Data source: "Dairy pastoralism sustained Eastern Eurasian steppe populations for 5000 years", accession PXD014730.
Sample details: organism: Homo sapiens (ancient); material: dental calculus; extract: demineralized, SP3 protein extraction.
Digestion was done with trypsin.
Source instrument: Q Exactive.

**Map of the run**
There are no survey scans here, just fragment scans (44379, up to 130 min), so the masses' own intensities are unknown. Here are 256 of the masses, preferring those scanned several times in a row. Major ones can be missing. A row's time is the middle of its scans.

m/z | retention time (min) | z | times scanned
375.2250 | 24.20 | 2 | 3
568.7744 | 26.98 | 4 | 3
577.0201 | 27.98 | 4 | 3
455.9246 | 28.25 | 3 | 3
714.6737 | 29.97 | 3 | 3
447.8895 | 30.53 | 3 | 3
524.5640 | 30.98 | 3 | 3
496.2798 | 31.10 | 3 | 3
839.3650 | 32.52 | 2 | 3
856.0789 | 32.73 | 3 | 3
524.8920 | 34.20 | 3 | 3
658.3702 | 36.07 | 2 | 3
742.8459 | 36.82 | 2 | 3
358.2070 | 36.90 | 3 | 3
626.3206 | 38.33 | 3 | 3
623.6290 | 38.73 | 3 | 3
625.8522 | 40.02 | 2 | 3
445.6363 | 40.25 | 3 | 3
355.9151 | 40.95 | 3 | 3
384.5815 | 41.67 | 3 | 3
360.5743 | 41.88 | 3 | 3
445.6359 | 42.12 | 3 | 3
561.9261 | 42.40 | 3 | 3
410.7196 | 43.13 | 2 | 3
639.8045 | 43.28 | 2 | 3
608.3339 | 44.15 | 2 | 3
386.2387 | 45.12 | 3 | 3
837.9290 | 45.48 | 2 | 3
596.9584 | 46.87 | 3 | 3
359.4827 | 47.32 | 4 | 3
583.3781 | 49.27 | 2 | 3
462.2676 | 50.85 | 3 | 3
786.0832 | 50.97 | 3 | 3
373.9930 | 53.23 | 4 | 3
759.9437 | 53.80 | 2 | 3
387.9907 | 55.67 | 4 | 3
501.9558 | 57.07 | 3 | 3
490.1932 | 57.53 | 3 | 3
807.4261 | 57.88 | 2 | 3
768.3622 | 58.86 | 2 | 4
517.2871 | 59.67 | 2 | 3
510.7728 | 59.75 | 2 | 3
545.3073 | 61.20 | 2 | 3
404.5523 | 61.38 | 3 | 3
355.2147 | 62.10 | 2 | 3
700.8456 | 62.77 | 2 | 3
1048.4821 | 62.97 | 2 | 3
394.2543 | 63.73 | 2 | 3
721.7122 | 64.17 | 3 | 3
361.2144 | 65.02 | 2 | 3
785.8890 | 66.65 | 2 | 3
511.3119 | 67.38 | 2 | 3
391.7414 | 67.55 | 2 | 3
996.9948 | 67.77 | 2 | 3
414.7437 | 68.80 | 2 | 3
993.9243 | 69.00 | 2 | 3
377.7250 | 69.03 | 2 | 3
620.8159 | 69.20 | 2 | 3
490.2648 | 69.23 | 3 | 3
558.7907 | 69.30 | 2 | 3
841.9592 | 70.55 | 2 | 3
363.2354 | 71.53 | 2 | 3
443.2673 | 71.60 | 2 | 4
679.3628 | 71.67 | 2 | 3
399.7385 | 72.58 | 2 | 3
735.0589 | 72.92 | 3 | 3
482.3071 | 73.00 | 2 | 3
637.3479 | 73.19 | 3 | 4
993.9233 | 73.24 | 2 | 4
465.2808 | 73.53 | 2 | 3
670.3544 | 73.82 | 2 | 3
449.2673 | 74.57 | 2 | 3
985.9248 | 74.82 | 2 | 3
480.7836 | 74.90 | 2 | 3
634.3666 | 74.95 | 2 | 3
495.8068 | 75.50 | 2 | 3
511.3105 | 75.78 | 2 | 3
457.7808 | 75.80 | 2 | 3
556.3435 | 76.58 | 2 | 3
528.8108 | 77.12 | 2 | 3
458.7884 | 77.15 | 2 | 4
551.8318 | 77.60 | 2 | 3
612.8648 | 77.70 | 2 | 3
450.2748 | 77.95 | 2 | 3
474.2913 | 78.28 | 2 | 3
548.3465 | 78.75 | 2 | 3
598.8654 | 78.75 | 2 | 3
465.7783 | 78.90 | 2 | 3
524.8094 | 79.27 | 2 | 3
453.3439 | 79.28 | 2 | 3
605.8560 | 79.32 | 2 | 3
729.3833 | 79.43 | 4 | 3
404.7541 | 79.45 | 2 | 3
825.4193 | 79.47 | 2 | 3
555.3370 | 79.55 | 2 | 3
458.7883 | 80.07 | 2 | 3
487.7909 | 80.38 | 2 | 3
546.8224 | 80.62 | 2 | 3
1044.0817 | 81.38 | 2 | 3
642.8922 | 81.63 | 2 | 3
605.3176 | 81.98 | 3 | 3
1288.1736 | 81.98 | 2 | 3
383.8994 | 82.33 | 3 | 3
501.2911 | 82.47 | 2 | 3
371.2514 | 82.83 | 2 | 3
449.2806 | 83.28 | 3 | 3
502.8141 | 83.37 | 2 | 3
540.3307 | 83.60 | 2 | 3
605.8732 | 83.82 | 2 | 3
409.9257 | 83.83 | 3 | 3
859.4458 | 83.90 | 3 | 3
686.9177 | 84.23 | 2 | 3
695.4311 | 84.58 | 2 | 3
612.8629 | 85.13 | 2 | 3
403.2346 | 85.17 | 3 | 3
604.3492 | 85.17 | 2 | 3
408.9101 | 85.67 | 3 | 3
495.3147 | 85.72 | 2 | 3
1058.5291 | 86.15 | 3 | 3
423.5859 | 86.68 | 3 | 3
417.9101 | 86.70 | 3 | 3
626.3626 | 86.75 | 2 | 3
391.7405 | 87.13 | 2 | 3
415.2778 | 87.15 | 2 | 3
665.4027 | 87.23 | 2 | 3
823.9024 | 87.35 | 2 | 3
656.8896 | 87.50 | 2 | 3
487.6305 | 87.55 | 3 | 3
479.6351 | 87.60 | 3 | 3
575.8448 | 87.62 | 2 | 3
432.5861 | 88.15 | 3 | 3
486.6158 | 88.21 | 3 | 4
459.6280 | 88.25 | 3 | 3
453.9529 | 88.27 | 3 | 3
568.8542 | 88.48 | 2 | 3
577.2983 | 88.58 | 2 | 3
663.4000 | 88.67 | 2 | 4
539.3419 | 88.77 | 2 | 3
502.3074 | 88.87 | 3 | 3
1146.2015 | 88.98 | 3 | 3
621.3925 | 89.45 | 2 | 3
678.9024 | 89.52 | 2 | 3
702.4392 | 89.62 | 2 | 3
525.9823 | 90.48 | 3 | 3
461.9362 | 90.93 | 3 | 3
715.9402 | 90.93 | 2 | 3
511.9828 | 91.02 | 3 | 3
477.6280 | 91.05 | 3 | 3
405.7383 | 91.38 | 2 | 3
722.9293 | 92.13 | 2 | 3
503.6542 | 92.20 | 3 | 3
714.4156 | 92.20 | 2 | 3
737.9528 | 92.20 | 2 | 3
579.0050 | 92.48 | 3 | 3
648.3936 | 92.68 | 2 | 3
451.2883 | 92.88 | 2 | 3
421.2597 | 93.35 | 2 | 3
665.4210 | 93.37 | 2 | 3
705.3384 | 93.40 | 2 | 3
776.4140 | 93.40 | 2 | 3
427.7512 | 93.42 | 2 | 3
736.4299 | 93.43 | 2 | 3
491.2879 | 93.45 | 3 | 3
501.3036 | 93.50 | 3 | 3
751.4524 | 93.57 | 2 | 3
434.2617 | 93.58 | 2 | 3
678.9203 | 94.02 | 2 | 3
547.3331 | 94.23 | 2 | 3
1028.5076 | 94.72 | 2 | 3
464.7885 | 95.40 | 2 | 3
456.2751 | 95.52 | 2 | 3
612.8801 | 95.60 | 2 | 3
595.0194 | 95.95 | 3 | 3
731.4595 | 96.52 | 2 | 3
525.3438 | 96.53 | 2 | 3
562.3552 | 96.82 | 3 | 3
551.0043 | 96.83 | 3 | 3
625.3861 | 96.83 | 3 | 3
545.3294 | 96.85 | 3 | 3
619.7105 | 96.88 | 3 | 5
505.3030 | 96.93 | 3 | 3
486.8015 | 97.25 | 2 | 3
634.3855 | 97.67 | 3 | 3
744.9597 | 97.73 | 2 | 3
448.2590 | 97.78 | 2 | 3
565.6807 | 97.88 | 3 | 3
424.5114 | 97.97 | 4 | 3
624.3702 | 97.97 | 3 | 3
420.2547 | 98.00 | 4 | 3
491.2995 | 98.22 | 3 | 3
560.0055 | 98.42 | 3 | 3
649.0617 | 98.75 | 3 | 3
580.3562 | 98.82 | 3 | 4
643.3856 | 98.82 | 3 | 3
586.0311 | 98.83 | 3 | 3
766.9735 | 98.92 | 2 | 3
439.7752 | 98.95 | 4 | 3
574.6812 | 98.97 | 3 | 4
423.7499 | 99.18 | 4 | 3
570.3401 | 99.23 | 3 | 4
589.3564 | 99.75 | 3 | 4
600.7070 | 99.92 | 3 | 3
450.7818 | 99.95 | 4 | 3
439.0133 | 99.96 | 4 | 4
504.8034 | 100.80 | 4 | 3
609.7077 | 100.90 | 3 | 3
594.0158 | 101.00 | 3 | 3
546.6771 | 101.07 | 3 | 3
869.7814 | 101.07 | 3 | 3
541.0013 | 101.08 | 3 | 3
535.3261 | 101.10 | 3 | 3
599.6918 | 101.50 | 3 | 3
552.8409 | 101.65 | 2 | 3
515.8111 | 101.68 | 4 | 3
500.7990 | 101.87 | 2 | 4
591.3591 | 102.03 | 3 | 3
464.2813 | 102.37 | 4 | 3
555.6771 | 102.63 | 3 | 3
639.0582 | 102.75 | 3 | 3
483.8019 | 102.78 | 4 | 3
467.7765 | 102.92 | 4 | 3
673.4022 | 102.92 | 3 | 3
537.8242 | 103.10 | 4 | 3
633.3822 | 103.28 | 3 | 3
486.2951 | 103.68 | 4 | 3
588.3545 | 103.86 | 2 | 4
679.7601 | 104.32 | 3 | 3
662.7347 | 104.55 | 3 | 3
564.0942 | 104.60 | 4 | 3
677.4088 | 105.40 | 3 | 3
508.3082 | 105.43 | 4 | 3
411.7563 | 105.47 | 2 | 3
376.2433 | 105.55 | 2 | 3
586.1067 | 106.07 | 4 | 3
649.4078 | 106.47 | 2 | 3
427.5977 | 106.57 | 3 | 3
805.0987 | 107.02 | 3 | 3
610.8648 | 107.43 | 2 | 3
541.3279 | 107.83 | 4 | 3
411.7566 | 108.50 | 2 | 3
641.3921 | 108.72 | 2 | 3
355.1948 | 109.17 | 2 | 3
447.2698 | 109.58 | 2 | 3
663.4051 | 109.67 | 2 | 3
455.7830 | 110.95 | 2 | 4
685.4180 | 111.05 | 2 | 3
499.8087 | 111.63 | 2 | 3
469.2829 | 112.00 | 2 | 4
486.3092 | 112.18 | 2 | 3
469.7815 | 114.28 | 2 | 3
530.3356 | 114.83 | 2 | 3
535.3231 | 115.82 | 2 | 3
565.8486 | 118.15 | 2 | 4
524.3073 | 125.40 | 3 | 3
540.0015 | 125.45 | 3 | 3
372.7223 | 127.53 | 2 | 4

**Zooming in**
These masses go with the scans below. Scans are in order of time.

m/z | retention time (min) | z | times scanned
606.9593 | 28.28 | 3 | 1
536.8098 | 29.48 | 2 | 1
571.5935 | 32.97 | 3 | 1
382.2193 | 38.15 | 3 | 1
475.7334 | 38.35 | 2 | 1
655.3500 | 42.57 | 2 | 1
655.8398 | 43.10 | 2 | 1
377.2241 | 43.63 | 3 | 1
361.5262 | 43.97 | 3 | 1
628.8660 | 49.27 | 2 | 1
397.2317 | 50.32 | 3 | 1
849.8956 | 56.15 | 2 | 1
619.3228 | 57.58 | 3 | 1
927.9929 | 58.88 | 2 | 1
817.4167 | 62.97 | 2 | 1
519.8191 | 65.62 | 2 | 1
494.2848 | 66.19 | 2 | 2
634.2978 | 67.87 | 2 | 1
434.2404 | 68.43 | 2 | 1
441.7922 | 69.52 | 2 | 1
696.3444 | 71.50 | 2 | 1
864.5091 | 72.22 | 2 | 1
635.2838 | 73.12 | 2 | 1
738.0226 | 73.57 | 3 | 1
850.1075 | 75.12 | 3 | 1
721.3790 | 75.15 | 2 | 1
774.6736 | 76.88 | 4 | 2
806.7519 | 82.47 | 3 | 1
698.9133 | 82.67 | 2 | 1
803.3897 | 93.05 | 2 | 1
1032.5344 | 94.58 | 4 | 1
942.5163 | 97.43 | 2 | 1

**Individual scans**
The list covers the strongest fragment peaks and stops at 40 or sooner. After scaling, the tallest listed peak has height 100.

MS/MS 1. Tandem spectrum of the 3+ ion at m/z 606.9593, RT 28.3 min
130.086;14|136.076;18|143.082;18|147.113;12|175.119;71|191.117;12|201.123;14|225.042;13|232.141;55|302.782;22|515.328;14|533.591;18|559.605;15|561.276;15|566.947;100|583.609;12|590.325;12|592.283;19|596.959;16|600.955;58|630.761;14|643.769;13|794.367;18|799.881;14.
Assigned peaks: no ion series assigned
Candidates, best first: unknown

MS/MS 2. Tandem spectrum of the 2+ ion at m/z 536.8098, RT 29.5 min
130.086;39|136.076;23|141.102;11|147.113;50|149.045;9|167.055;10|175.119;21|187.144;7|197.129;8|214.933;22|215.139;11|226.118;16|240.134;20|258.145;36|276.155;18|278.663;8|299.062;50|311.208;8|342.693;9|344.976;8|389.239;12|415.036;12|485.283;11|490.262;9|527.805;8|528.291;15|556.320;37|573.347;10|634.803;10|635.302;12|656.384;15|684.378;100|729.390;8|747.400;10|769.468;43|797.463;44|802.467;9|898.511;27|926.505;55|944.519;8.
Assigned peaks: 130.09 -> y1-NH3 | 147.11 -> y1 | 187.14 -> int(TL-CO) | 197.13 -> int(TL-H2O) | 215.14 -> int(TL) | 258.15 -> y2-H2O | 276.16 -> y2 | 278.66 -> b5++ | 342.69 -> b6++ | 389.24 -> y3 | 485.28 -> b4 | 527.81 -> prec-H2O++ | 528.29 -> prec-NH3++ | 556.32 -> b5 | 656.38 -> a6 | 684.38 -> b6 | 769.47 -> a7 | 797.46 -> b7 | 802.47 -> y7 | 898.51 -> a8 | 926.51 -> b8
Candidates, best first:
1. NRTLAQLEK [99%]

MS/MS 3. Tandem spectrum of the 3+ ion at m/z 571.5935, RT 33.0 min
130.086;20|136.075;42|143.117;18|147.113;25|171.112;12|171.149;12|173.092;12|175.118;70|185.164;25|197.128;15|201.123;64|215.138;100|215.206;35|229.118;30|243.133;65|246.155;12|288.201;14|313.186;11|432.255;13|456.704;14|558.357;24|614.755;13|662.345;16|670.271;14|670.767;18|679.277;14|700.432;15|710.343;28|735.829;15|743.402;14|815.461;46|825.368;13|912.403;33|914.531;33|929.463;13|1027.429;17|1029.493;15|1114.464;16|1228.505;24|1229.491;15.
Assigned peaks: 130.09 -> y1-NH3 | 136.08 -> imm Y | 147.11 -> y1 | 215.14 -> a2 | 243.13 -> b2 | 432.26 -> y3 | 456.70 -> y7++ | 614.76 -> y10++ | 670.27 -> y11-H2O++ | 670.77 -> y11-NH3++ | 679.28 -> y11++ | 710.34 -> y5 | 825.37 -> y6 | 912.40 -> y7 | 1027.43 -> y8 | 1114.46 -> y9 | 1228.51 -> y10
Candidates, best first:
1. LEIENSDSDYDREK [99%]

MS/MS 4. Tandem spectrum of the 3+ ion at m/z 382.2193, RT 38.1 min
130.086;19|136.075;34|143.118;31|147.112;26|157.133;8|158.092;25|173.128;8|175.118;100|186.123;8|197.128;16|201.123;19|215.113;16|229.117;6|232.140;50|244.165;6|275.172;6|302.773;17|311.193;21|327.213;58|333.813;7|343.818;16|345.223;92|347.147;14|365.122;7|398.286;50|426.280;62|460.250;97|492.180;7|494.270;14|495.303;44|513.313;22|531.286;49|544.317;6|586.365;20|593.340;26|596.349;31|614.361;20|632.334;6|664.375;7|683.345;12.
Assigned peaks: 158.09 -> y1-NH3 | 175.12 -> y1 | 201.12 -> int(DL-CO) | 215.11 -> y2-NH3 | 229.12 -> int(DL) | 232.14 -> y2 | 327.21 -> b3 | 345.22 -> y3 | 398.29 -> a4 | 426.28 -> b4 | 460.25 -> y4 | 495.30 -> b5-H2O | 513.31 -> b5 | 531.29 -> y5 | 586.37 -> a6 | 596.35 -> b6-H2O | 614.36 -> b6 | 632.33 -> y6
Candidates, best first:
1. RLGVSTADLGR [99%]

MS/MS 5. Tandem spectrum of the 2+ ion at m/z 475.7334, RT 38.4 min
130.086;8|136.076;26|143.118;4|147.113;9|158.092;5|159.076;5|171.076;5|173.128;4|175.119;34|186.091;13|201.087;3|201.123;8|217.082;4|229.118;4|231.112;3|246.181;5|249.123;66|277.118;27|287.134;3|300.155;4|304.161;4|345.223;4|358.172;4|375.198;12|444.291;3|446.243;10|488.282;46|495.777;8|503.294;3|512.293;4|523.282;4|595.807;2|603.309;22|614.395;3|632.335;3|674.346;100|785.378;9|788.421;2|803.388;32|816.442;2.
Assigned peaks: 158.09 -> y1-NH3 | 175.12 -> y1 | 201.09 -> int(EA) | 201.12 -> int(DL-CO) | 229.12 -> int(DL) | 249.12 -> a2 | 277.12 -> b2 | 287.13 -> y2-NH3 | 300.16 -> int(ADL) | 304.16 -> y2 | 358.17 -> y3-NH3 | 375.20 -> y3 | 488.28 -> y4 | 603.31 -> y5 | 674.35 -> y6 | 785.38 -> y7-H2O | 803.39 -> y7
Candidates, best first:
1. FEADLAER [99%]

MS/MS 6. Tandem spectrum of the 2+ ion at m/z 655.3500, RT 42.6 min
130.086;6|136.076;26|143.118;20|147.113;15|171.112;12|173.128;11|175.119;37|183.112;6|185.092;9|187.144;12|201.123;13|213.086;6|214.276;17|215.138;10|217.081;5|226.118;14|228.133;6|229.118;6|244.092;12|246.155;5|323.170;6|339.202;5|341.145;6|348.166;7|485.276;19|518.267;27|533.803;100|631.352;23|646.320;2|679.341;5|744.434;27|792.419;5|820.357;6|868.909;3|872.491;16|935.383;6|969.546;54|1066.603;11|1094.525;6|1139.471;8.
Assigned peaks: 143.12 -> int(IG-CO) | 171.11 -> int(IG) | 175.12 -> y1 | 185.09 -> int(DP-CO) | 213.09 -> int(DP) | 226.12 -> int(PQ) | 244.09 -> b3 | 323.17 -> int(PPQ) | 339.20 -> int(PQL) | 341.15 -> b4 | 485.28 -> y9++ | 518.27 -> y5 | 533.80 -> y10++ | 631.35 -> y6 | 679.34 -> b7 | 744.43 -> y7 | 792.42 -> b8 | 872.49 -> y8 | 969.55 -> y9 | 1066.60 -> y10
Candidates, best first:
1. AGDPPQLIGNATR [99%]

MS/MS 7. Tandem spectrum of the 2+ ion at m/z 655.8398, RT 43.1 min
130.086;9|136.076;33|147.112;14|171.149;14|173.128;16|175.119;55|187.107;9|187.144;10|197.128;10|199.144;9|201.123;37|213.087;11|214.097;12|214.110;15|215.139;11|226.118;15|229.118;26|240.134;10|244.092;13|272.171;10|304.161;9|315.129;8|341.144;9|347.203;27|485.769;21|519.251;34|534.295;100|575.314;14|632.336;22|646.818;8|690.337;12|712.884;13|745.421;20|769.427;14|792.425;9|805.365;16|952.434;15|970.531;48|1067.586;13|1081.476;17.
Against scan 6, the neutral mass is about 0.98 Da heavier. Shared peaks include that scan's b3, b4, b8 and y1. Shifted by that mass, divided by the ion's charge: that scan's y5 to 519.25, y6 to 632.34, y7 to 745.42, y9 to 970.53, y9++ to 485.77.
Assigned peaks: 175.12 -> y1 | 213.09 -> int(DP) | 226.12 -> int(PQ) | 244.09 -> b3 | 341.14 -> b4 | 347.20 -> y3 | 485.77 -> y9++ | 519.25 -> y5 | 534.30 -> y10++ | 632.34 -> y6 | 745.42 -> y7 | 792.43 -> b8 | 970.53 -> y9 | 1067.59 -> y10
Candidates, best first:
1. AGDPPQLIGN[Deamidated]ATR [98%]

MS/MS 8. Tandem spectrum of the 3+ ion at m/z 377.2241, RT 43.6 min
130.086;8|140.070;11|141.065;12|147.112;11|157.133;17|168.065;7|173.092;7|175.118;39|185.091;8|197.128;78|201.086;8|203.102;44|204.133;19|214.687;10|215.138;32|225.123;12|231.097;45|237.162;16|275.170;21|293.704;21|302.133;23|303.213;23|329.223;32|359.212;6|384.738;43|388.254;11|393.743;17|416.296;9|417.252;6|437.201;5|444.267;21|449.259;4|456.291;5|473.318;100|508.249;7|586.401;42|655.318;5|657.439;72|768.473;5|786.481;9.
Assigned peaks: 173.09 -> int(EA-CO) | 175.12 -> y1 | 201.09 -> int(EA) | 203.10 -> int(TE-CO) | 215.14 -> a2 | 225.12 -> b2-H2O | 231.10 -> int(TE) | 237.16 -> y4++ | 293.70 -> y5++ | 302.13 -> int(TEA) | 303.21 -> y2 | 329.22 -> y6++ | 384.74 -> y7-H2O++ | 393.74 -> y7++ | 416.30 -> y3 | 444.27 -> y8++ | 456.29 -> y4-NH3 | 473.32 -> y4 | 586.40 -> y5 | 657.44 -> y6 | 768.47 -> y7-H2O | 786.48 -> y7
Candidates, best first:
1. ELTEALGIKR [99%]

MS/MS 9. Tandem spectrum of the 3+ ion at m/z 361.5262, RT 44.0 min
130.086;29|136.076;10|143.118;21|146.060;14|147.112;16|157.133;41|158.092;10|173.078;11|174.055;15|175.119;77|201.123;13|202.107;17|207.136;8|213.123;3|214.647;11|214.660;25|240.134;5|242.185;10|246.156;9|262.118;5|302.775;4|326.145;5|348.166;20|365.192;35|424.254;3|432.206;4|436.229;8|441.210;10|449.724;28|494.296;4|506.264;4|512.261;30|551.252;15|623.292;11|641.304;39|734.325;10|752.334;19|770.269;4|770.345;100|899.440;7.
Assigned peaks: 157.13 -> a2 | 158.09 -> y1-NH3 | 175.12 -> y1 | 213.12 -> b4-NH3++ | 242.19 -> int(LK) | 348.17 -> y2-NH3 | 365.19 -> y2 | 424.25 -> b4-H2O | 441.21 -> y6-NH3++ | 449.72 -> y6++ | 506.26 -> y7++ | 512.26 -> y3 | 623.29 -> y4-H2O | 641.30 -> y4 | 752.33 -> y5-H2O | 770.35 -> y5
Candidates, best first:
1. ALKEEFW[Trp->Kynurenin]R [90%]

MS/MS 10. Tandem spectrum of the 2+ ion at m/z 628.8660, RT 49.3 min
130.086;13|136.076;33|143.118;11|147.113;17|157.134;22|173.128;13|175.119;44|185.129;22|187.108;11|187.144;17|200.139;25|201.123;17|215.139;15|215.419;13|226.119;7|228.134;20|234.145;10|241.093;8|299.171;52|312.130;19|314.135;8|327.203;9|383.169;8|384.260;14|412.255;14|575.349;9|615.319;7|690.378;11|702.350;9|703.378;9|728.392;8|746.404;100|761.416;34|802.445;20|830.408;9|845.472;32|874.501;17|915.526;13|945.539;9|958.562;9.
Assigned peaks: 130.09 -> y1-NH3 | 147.11 -> y1 | 157.13 -> a2 | 185.13 -> b2 | 200.14 -> y2-H2O | 201.12 -> y2-NH3 | 228.13 -> int(LN) | 299.17 -> b3 | 327.20 -> int(NIV) | 384.26 -> a4 | 412.26 -> b4 | 728.39 -> y8-H2O | 746.40 -> y8 | 845.47 -> y9 | 958.56 -> y10
Candidates, best first:
1. ALNIVPTTTGAAK [90%]

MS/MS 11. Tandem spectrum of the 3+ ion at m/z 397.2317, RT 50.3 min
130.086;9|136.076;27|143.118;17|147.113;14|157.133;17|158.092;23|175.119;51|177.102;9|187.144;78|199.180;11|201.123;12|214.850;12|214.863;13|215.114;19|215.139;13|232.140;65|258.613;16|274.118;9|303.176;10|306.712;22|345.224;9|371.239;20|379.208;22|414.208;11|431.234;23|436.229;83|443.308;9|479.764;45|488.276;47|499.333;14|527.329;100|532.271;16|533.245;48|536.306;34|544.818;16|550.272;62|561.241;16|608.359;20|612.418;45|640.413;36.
Assigned peaks: 158.09 -> y1-NH3 | 175.12 -> y1 | 187.14 -> a2 | 215.11 -> y2-NH3 | 215.14 -> b2 | 232.14 -> y2 | 371.24 -> b3 | 379.21 -> y3 | 436.23 -> y4 | 479.76 -> y9-NH3++ | 488.28 -> y9++ | 499.33 -> a5 | 527.33 -> b5 | 533.25 -> y5-NH3 | 536.31 -> y10-NH3++ | 544.82 -> y10++ | 550.27 -> y5 | 612.42 -> a6 | 640.41 -> b6
Candidates, best first:
1. TIRVGINGFGR [99%]

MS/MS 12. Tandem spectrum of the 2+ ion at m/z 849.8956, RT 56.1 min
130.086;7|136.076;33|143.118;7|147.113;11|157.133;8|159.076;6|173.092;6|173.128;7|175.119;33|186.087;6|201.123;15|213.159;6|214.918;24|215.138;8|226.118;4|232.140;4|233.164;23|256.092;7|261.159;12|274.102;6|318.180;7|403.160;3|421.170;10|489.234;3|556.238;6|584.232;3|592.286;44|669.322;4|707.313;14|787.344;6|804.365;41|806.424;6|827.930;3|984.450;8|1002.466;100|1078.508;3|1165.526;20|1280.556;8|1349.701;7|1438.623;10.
Assigned peaks: 136.08 -> imm Y | 159.08 -> int(GT) | 175.12 -> y1 | 233.16 -> a2 | 256.09 -> int(GTD-H2O) | 261.16 -> b2 | 274.10 -> int(GTD) | 318.18 -> b3 | 421.17 -> int(FGTD) | 592.29 -> y5 | 707.31 -> y6 | 787.34 -> y7-NH3 | 804.37 -> y7 | 984.45 -> y9-H2O | 1002.47 -> y9 | 1165.53 -> y10 | 1280.56 -> y11 | 1438.62 -> y13
Candidates, best first:
1. IFGTDYPTPDGTC[Carbamidomethyl]VR [99%]

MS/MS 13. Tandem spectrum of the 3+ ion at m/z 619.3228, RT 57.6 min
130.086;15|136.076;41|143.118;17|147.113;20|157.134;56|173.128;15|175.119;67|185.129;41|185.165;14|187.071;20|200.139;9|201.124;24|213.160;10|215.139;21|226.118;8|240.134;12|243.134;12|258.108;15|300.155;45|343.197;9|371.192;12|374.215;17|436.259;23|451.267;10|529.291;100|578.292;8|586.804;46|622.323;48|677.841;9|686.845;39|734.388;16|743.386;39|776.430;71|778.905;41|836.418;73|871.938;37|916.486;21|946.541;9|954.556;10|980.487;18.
Assigned peaks: 157.13 -> a2 | 175.12 -> y1 | 185.13 -> b2 | 185.17 -> int(LV-CO) | 187.07 -> int(AD) | 213.16 -> int(LV) | 215.14 -> int(LE-CO) | 243.13 -> int(LE) | 258.11 -> int(ADA) | 300.16 -> b3 | 343.20 -> a4 | 371.19 -> b4 | 374.22 -> y3 | 436.26 -> y7++ | 529.29 -> y9++ | 578.29 -> y10-NH3++ | 586.80 -> y10++ | 622.32 -> y11++ | 677.84 -> y12-H2O++ | 686.85 -> y12++ | 734.39 -> y13-H2O++ | 743.39 -> y13++ | 778.91 -> y14++ | 836.42 -> y15++ | 871.94 -> y16++
Candidates, best first:
1. LADALEAN[Deamidated]ADRLVEAQR [99%]

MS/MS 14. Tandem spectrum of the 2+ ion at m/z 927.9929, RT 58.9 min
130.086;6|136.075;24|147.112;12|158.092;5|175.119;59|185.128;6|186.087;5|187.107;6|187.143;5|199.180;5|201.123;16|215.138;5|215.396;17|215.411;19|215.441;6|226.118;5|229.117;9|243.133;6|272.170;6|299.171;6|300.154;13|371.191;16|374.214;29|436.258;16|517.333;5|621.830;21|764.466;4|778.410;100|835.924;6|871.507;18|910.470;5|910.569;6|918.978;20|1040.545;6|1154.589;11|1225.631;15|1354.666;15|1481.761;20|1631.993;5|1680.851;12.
Against scan 13, the neutral mass is about 0.98 Da lighter. The peaks in common include that scan's b2, b3, b4, y1 and y3. Moved by the same mass, divided by the ion's charge: scan 13's y11++ to 621.83, y14++ to 778.41, y15++ to 835.92.
Assigned peaks: 158.09 -> y1-NH3 | 175.12 -> y1 | 185.13 -> b2 | 186.09 -> int(AN) | 201.12 -> int(VE-CO) | 215.14 -> int(LE-CO) | 229.12 -> int(VE) | 243.13 -> int(LE) | 300.15 -> b3 | 371.19 -> b4 | 374.21 -> y3 | 621.83 -> y11++ | 778.41 -> y14++ | 835.92 -> y15++ | 871.51 -> y7 | 918.98 -> prec-H2O++ | 1040.55 -> y9-NH3 | 1154.59 -> y10-NH3 | 1225.63 -> y11-NH3 | 1354.67 -> y12-NH3 | 1481.76 -> b14 | 1680.85 -> b16
Candidates, best first:
1. LADALEANADRLVEAQR [90%]

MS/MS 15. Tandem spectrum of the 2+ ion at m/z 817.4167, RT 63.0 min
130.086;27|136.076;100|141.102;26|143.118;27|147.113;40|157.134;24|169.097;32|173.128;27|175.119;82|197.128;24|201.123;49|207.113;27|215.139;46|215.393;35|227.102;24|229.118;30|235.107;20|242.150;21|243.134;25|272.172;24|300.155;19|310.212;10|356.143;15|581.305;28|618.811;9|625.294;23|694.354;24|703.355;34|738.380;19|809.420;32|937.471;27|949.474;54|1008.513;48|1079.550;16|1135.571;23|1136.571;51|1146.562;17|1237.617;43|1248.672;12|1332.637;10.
Assigned peaks: 136.08 -> imm Y | 141.10 -> int(PA-CO) | 169.10 -> int(PA) | 175.12 -> y1 | 201.12 -> a2 | 229.12 -> b2 | 625.29 -> y5 | 694.35 -> y14-H2O++ | 703.36 -> y14++ | 738.38 -> y6 | 809.42 -> y7 | 937.47 -> y8 | 1008.51 -> y9 | 1079.55 -> y10 | 1136.57 -> y11 | 1237.62 -> y12
Candidates, best first:
1. LDPATGAAQALAESYR [99%]

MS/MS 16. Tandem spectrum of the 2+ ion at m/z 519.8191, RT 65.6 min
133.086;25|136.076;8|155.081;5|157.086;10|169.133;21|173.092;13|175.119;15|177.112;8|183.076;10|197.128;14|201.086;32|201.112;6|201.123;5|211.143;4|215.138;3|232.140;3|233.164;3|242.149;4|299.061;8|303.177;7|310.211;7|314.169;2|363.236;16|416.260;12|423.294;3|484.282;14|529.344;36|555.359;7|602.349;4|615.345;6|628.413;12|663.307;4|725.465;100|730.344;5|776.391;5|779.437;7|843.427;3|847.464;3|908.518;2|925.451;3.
Assigned peaks: 169.13 -> int(PV-CO) | 173.09 -> a2 | 175.12 -> y1 | 183.08 -> b2-H2O | 197.13 -> int(PV) | 201.09 -> b2 | 211.14 -> int(IP) | 232.14 -> y2 | 242.15 -> int(LAG) | 303.18 -> y3 | 310.21 -> int(IPV) | 314.17 -> b3 | 363.24 -> y7++ | 416.26 -> y4 | 423.29 -> int(IPVL) | 529.34 -> y5 | 628.41 -> y6 | 725.47 -> y7
Candidates, best first:
1. EAIPVLLAGR [99%]

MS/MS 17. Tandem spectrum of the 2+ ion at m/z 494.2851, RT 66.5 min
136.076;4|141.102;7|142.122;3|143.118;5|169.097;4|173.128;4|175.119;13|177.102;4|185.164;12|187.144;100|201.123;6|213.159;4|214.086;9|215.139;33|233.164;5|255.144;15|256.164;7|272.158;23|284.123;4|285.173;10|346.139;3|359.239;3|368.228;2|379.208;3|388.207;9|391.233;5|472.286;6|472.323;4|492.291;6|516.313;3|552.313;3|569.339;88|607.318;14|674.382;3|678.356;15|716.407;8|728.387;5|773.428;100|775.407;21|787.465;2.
Assigned peaks: 173.13 -> int(SL-CO) | 175.12 -> y1 | 187.14 -> a2 | 201.12 -> int(SL) | 215.14 -> b2 | 255.14 -> y2-NH3 | 272.16 -> b3 | 285.17 -> y5++ | 368.23 -> y3-NH3 | 472.29 -> y4 | 552.31 -> y5-NH3 | 569.34 -> y5 | 773.43 -> y7
Candidates, best first:
1. TLGFPSLPR [99%]

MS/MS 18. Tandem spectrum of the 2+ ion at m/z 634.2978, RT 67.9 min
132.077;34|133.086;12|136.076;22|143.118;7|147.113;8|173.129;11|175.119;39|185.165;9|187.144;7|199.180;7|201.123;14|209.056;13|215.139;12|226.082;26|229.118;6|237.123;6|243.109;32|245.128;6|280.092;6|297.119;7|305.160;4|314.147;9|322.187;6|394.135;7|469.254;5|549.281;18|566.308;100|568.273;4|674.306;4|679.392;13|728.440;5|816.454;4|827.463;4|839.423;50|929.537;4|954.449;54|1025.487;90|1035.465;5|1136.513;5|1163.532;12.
Assigned peaks: 175.12 -> y1 | 226.08 -> b2-NH3 | 243.11 -> b2 | 245.13 -> int(PF) | 297.12 -> b3-NH3 | 305.16 -> y2-NH3 | 314.15 -> b3 | 322.19 -> y2 | 469.25 -> y3 | 549.28 -> y4-NH3 | 566.31 -> y4 | 568.27 -> y9-H2O++ | 679.39 -> y5 | 839.42 -> y6 | 954.45 -> y7 | 1025.49 -> y8 | 1136.51 -> y9-NH3
Candidates, best first:
1. NQADC[Carbamidomethyl]IPFFR [99%]

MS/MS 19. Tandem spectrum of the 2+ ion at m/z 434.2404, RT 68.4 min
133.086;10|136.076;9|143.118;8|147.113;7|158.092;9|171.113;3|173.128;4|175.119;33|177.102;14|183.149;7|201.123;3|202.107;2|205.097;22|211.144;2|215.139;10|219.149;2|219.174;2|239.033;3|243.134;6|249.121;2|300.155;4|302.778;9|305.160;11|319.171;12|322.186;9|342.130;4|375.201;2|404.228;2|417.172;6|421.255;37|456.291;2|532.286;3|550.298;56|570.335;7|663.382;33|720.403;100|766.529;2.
Assigned peaks: 143.12 -> int(GL-CO) | 158.09 -> y1-NH3 | 171.11 -> int(GL) | 175.12 -> y1 | 177.10 -> a2 | 205.10 -> b2 | 215.14 -> int(LE-CO) | 243.13 -> int(LE) | 300.16 -> int(GLE) | 305.16 -> y2-NH3 | 322.19 -> y2 | 404.23 -> y3-NH3 | 421.26 -> y3 | 532.29 -> y4-H2O | 550.30 -> y4 | 663.38 -> y5 | 720.40 -> y6
Candidates, best first:
1. FGLEVFR [99%]

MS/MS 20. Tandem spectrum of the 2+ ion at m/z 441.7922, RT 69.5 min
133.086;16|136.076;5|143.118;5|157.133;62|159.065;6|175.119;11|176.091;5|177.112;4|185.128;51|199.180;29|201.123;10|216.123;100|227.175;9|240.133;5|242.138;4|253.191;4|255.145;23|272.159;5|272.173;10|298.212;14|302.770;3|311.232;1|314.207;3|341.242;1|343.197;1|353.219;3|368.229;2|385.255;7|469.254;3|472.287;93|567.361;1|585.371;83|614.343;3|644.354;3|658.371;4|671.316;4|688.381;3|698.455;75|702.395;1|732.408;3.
Assigned peaks: 157.13 -> a2 | 175.12 -> y1 | 185.13 -> b2 | 199.18 -> int(LL-CO) | 201.12 -> int(IS) | 227.18 -> int(LL) | 255.15 -> y2-NH3 | 272.17 -> y2 | 298.21 -> b3 | 314.21 -> int(LIS) | 368.23 -> y3-NH3 | 385.26 -> y3 | 472.29 -> y4 | 567.36 -> y5-H2O | 585.37 -> y5 | 698.46 -> y6
Candidates, best first:
1. ALLISLPR [98%]

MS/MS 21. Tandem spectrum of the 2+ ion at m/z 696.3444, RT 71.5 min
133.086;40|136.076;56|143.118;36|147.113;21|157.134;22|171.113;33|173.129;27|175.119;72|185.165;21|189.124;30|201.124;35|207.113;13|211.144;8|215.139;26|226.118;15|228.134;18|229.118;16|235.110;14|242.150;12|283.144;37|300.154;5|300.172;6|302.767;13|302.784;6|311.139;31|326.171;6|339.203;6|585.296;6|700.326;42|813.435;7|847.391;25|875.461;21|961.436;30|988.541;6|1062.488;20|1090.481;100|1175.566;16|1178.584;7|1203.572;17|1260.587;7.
Assigned peaks: 171.11 -> y2-H2O | 189.12 -> y2 | 300.15 -> int(GEL) | 585.30 -> b5 | 700.33 -> b6 | 847.39 -> b7 | 961.44 -> b9 | 1062.49 -> a10 | 1090.48 -> b10 | 1175.57 -> a11 | 1203.57 -> b11 | 1260.59 -> b12
Candidates, best first:
1. RLEEGDFGGELGL [99%]

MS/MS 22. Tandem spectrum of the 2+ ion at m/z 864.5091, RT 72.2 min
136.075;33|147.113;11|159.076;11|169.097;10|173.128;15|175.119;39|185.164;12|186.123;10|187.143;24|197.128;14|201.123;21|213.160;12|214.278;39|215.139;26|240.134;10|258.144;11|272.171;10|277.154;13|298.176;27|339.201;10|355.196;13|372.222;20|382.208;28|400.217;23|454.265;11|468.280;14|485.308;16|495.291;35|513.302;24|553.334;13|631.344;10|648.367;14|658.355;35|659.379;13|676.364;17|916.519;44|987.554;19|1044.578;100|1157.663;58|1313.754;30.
Assigned peaks: 159.08 -> int(GT) | 173.13 -> int(TV-CO) | 175.12 -> y1 | 185.16 -> int(VL-CO) | 187.14 -> a2 | 197.13 -> b2-H2O | 201.12 -> int(TV) | 213.16 -> int(VL) | 215.14 -> b2 | 240.13 -> int(TVG-H2O) | 258.14 -> int(TVG) | 298.18 -> b3-H2O | 454.27 -> b5-H2O | 553.33 -> b6-H2O | 659.38 -> y6 | 916.52 -> y9 | 987.55 -> y10 | 1044.58 -> y11 | 1157.66 -> y12 | 1313.75 -> y14
Candidates, best first:
1. TLTVGVLGAGTVGSQVIR [90%]

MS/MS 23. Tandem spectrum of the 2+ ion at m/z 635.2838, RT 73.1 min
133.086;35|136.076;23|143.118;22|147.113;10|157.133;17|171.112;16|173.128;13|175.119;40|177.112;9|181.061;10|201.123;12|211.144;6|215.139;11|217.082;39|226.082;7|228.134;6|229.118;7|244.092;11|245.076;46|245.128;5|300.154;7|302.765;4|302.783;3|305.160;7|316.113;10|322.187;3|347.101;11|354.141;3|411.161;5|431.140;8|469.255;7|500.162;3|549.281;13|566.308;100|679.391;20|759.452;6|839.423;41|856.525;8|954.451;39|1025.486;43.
Relative to scan 18, this peptide measures about 1.97 Da heavier. The peaks in common include that scan's y1, y2, y3, y4, y5, y6, y7 and y8. Shifted by that mass: that scan's b2 to 245.08, b3 to 316.11.
Assigned peaks: 175.12 -> y1 | 211.14 -> int(IP) | 217.08 -> a2 | 245.08 -> b2 | 245.13 -> int(PF) | 305.16 -> y2-NH3 | 316.11 -> b3 | 322.19 -> y2 | 347.10 -> int(ADC[Carbamidomethyl]) | 431.14 -> b4 | 469.26 -> y3 | 549.28 -> y4-NH3 | 566.31 -> y4 | 679.39 -> y5 | 839.42 -> y6 | 954.45 -> y7 | 1025.49 -> y8
Candidates, best first:
1. N[Deamidated]Q[Deamidated]ADC[Carbamidomethyl]IPFFR [99%]

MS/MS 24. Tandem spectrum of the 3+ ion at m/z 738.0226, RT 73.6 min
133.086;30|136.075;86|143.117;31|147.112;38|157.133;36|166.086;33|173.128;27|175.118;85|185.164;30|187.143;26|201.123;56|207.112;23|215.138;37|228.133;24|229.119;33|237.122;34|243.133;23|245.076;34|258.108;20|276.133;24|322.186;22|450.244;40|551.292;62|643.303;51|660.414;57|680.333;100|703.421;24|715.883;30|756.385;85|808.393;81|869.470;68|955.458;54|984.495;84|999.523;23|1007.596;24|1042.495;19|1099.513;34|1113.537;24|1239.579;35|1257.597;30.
Assigned peaks: 175.12 -> y1 | 201.12 -> int(ID-CO) | 215.14 -> int(IE-CO) | 229.12 -> int(ID) | 243.13 -> int(IE) | 245.08 -> int(DE) | 258.11 -> int(QE) | 276.13 -> int(FQ) | 322.19 -> y2 | 450.24 -> y4 | 551.29 -> y5 | 643.30 -> b5 | 680.33 -> y6 | 756.39 -> b6 | 808.39 -> y7 | 869.47 -> b7 | 955.46 -> y8 | 984.50 -> b8 | 1042.50 -> y9 | 1099.51 -> y10 | 1113.54 -> b9 | 1239.58 -> b11-H2O | 1257.60 -> b11
Candidates, best first:
1. DRIEELIDEGSFQETGAFR [99%]

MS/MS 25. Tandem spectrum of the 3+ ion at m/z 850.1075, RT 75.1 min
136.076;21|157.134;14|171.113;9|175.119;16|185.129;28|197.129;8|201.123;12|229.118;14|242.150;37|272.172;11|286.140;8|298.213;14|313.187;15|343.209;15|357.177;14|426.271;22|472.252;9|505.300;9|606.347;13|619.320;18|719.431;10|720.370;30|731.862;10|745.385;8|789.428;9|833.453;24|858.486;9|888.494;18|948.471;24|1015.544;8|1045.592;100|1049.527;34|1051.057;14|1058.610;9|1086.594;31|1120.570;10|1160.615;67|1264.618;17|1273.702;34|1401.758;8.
Assigned peaks: 136.08 -> imm Y | 175.12 -> y1 | 201.12 -> a2 | 229.12 -> b2 | 272.17 -> y2 | 286.14 -> b3 | 343.21 -> y3 | 472.25 -> y4 | 619.32 -> y5 | 720.37 -> y6 | 731.86 -> y14++ | 789.43 -> b7 | 833.45 -> y7 | 888.49 -> b8 | 948.47 -> y8 | 1049.53 -> y9 | 1120.57 -> y10 | 1264.62 -> y12
Candidates, best first:
1. LDGYALRVPVPTGSATDLTFEAPR selected as M+2 [90%]

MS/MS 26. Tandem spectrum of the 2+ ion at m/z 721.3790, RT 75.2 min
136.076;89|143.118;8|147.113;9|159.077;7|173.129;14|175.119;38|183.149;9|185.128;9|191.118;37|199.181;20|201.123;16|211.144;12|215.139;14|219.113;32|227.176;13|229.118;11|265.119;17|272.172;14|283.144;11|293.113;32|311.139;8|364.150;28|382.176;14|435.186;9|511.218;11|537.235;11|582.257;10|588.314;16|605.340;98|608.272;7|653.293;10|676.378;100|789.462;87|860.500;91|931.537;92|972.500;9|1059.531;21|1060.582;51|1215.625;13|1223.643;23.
Assigned peaks: 136.08 -> imm Y | 175.12 -> y1 | 183.15 -> int(PL-CO) | 185.13 -> int(AL) | 191.12 -> a2 | 211.14 -> int(PL) | 219.11 -> b2 | 265.12 -> int(YE-CO) | 283.14 -> int(FY-CO) | 293.11 -> int(YE) | 311.14 -> int(FY) | 364.15 -> int(YEA) | 382.18 -> b3 | 435.19 -> int(YEAA) | 511.22 -> b4 | 582.26 -> b5 | 588.31 -> y5-NH3 | 605.34 -> y5 | 653.29 -> b6 | 676.38 -> y6 | 789.46 -> y7 | 860.50 -> y8 | 931.54 -> y9 | 1060.58 -> y10 | 1223.64 -> y11
Candidates, best first:
1. AFYEAALAPLGYR [99%]

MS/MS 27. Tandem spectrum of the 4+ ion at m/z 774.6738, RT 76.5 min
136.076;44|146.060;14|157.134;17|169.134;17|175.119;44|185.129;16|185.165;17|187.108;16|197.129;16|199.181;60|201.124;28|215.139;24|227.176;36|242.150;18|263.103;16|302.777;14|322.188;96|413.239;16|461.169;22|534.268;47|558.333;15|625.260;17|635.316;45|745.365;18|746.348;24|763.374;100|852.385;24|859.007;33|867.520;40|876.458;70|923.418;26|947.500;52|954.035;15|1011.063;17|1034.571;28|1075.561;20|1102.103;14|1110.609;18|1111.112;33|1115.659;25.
Assigned peaks: 157.13 -> int(AI-CO) | 175.12 -> y1 | 185.13 -> int(AI) | 199.18 -> a2 | 227.18 -> b2 | 242.15 -> int(LQ) | 263.10 -> int(DF) | 322.19 -> y2 | 413.24 -> b4 | 534.27 -> y4 | 635.32 -> y5 | 745.37 -> y6-H2O | 746.35 -> y6-NH3 | 763.37 -> y6 | 859.01 -> b16++ | 876.46 -> y7 | 947.50 -> y8 | 954.04 -> b17++ | 1011.06 -> b18++ | 1075.56 -> y9 | 1102.10 -> b20-NH3++ | 1110.61 -> b20++ | 1111.11 -> b20++ 13C
Candidates, best first:
1. ILEGLGVKVDRPTPLQW[Trp->Kynurenin]NQAIQTPDFR [40%]

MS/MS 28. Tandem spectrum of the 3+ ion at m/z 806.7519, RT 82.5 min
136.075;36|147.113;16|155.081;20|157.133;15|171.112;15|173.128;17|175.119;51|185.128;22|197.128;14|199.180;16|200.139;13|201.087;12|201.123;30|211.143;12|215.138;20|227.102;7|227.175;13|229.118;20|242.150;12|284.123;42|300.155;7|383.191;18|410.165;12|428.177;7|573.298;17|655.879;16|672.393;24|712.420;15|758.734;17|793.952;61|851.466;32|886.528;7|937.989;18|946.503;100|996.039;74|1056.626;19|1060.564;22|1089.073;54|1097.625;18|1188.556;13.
Assigned peaks: 136.08 -> imm Y | 155.08 -> int(GP) | 157.13 -> int(LA-CO) | 171.11 -> int(LG) | 175.12 -> y1 | 185.13 -> int(LA) | 197.13 -> int(LT-H2O) | 199.18 -> int(IL-CO) | 201.12 -> int(EV-CO) | 215.14 -> int(LT) | 227.10 -> int(PE) | 227.18 -> int(IL) | 229.12 -> int(EV) | 242.15 -> int(QL) | 284.12 -> int(PGE) | 383.19 -> int(PGEV) | 410.17 -> b5-H2O | 428.18 -> b5 | 655.88 -> y12++ | 712.42 -> y13++ | 758.73 -> y20+++ | 793.95 -> y14++ | 851.47 -> y15++ | 937.99 -> y16-NH3++ | 946.50 -> y16++ | 996.04 -> y17++ | 1060.56 -> y18++ | 1089.07 -> y19++ | 1097.63 -> y10
Candidates, best first:
1. SGPGEVW[Trp->Kynurenin]DYLGRPEILAGQLTR [40%]

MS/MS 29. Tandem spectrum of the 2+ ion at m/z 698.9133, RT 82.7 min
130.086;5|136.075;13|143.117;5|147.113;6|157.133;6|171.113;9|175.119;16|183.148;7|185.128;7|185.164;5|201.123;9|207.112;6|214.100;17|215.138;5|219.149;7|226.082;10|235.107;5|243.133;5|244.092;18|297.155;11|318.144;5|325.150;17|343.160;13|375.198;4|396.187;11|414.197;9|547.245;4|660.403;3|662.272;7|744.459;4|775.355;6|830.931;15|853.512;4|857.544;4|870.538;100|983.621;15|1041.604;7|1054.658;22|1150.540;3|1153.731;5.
Assigned peaks: 143.12 -> int(VA-CO) | 157.13 -> int(AL-CO) | 171.11 -> int(VA) | 175.12 -> y1 | 185.13 -> int(AL) | 215.14 -> int(LT) | 226.08 -> b2-H2O | 244.09 -> b2 | 325.15 -> b3-H2O | 343.16 -> b3 | 396.19 -> b4-H2O | 414.20 -> b4 | 660.40 -> y6 | 853.51 -> y8-NH3 | 870.54 -> y8 | 983.62 -> y9 | 1054.66 -> y10 | 1153.73 -> y11
Candidates, best first:
1. ENVALPLLLTGTR [99%]

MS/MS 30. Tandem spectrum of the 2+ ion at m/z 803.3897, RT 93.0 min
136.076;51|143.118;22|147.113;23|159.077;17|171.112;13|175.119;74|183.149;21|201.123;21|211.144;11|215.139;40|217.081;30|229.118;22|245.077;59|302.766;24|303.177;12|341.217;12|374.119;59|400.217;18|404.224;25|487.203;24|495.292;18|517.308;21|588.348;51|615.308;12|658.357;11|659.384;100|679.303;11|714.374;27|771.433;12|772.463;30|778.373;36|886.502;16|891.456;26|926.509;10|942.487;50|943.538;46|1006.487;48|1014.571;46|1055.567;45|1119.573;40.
Assigned peaks: 175.12 -> y1 | 217.08 -> a2 | 245.08 -> b2 | 374.12 -> b3 | 487.20 -> b4 | 615.31 -> y5-CH4SO | 679.30 -> y5 | 714.37 -> y6-CH4SO | 778.37 -> y6 | 891.46 -> y7 | 942.49 -> y8-CH4SO | 1006.49 -> y8 | 1055.57 -> y9-CH4SO | 1119.57 -> y9
Candidates, best first:
1. DEELLDLVEM[Oxidation]EVR [99%]

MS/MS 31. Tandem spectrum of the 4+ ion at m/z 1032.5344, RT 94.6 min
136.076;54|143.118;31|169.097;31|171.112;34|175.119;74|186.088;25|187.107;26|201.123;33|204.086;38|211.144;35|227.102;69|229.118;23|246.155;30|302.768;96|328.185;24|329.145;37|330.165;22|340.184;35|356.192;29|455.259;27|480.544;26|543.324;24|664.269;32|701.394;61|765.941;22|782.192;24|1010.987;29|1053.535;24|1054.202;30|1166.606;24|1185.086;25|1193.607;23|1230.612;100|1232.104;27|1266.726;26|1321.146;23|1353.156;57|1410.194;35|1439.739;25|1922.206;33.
Assigned peaks: 143.12 -> a2 | 171.11 -> b2 | 187.11 -> y2-NH3 | 328.19 -> int(DVI) | 329.15 -> int(VND) | 340.18 -> int(PEI) | 356.19 -> b4 | 455.26 -> b5 | 543.32 -> y5 | 701.39 -> y7 | 1185.09 -> y22-NH3++ | 1193.61 -> b12 | 1353.16 -> y25++
Candidates, best first:
1. AVANVNDVIAPEIIGFDAADQRGLDQLM[Oxidation]IELDGTPNKGK selected as M+3 [50%]
2. AVANVN[Deamidated]DVIAPEIIGFDAADQRGLDQLM[Oxidation]IELDGTPNKGK selected as M+2 [5%]

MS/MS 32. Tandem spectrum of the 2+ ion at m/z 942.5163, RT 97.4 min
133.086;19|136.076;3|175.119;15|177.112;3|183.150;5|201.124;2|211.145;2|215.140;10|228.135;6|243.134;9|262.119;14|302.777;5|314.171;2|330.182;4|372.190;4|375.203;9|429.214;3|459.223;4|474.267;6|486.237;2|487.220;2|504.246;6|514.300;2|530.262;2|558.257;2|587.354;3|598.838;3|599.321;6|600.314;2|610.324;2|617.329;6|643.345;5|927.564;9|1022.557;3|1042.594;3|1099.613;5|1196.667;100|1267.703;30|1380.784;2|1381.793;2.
Assigned peaks: 175.12 -> y1 | 215.14 -> a2 | 228.14 -> int(NL) | 243.13 -> b2 | 262.12 -> int(FN) | 372.19 -> b3-H2O | 375.20 -> int(IFN) | 474.27 -> y4 | 486.24 -> b4-H2O | 487.22 -> b4-NH3 | 504.25 -> b4 | 587.35 -> y5 | 598.84 -> y11++ | 599.32 -> b5-H2O | 610.32 -> int(PGDNLL) | 617.33 -> b5 | 927.56 -> y8 | 1042.59 -> y9 | 1099.61 -> y10 | 1196.67 -> y11 | 1267.70 -> y12 | 1380.78 -> y13 | 1381.79 -> y13 13C
Candidates, best first:
1. EIFNLAPGDNLLLLADR [99%]

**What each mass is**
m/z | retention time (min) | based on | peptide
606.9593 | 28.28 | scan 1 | no label
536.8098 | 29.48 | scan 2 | NRTLAQLEK
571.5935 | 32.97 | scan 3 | LEIENSDSDYDREK
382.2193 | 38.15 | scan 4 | RLGVSTADLGR
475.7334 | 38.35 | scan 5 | FEADLAER
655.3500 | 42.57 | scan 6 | AGDPPQLIGNATR
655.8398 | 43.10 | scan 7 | AGDPPQLIGN[Deamidated]ATR
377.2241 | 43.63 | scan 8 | ELTEALGIKR
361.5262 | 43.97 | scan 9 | ALKEEFW[Trp->Kynurenin]R
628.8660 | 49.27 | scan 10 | ALNIVPTTTGAAK
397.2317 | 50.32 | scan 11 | TIRVGINGFGR
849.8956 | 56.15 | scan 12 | IFGTDYPTPDGTC[Carbamidomethyl]VR
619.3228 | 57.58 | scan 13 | LADALEAN[Deamidated]ADRLVEAQR
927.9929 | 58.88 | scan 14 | LADALEANADRLVEAQR
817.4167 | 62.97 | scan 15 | LDPATGAAQALAESYR
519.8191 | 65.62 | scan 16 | EAIPVLLAGR
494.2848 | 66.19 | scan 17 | TLGFPSLPR
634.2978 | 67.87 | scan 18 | NQADC[Carbamidomethyl]IPFFR
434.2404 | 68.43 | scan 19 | FGLEVFR
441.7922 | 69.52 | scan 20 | ALLISLPR
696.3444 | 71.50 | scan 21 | RLEEGDFGGELGL
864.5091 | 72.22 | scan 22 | TLTVGVLGAGTVGSQVIR
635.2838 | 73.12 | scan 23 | N[Deamidated]Q[Deamidated]ADC[Carbamidomethyl]IPFFR
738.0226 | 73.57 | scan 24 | DRIEELIDEGSFQETGAFR
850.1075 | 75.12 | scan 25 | LDGYALRVPVPTGSATDLTFEAPR selected as M+2
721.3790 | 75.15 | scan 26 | AFYEAALAPLGYR
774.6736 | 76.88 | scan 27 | ILEGLGVKVDRPTPLQW[Trp->Kynurenin]NQAIQTPDFR (only a guess)
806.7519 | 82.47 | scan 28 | SGPGEVW[Trp->Kynurenin]DYLGRPEILAGQLTR (only a guess)
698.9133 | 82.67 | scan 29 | ENVALPLLLTGTR
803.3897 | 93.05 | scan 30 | DEELLDLVEM[Oxidation]EVR
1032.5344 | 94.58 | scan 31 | AVANVNDVIAPEIIGFDAADQRGLDQLM[Oxidation]IELDGTPNKGK selected as M+3 (uncertain)
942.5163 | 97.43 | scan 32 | EIFNLAPGDNLLLLADR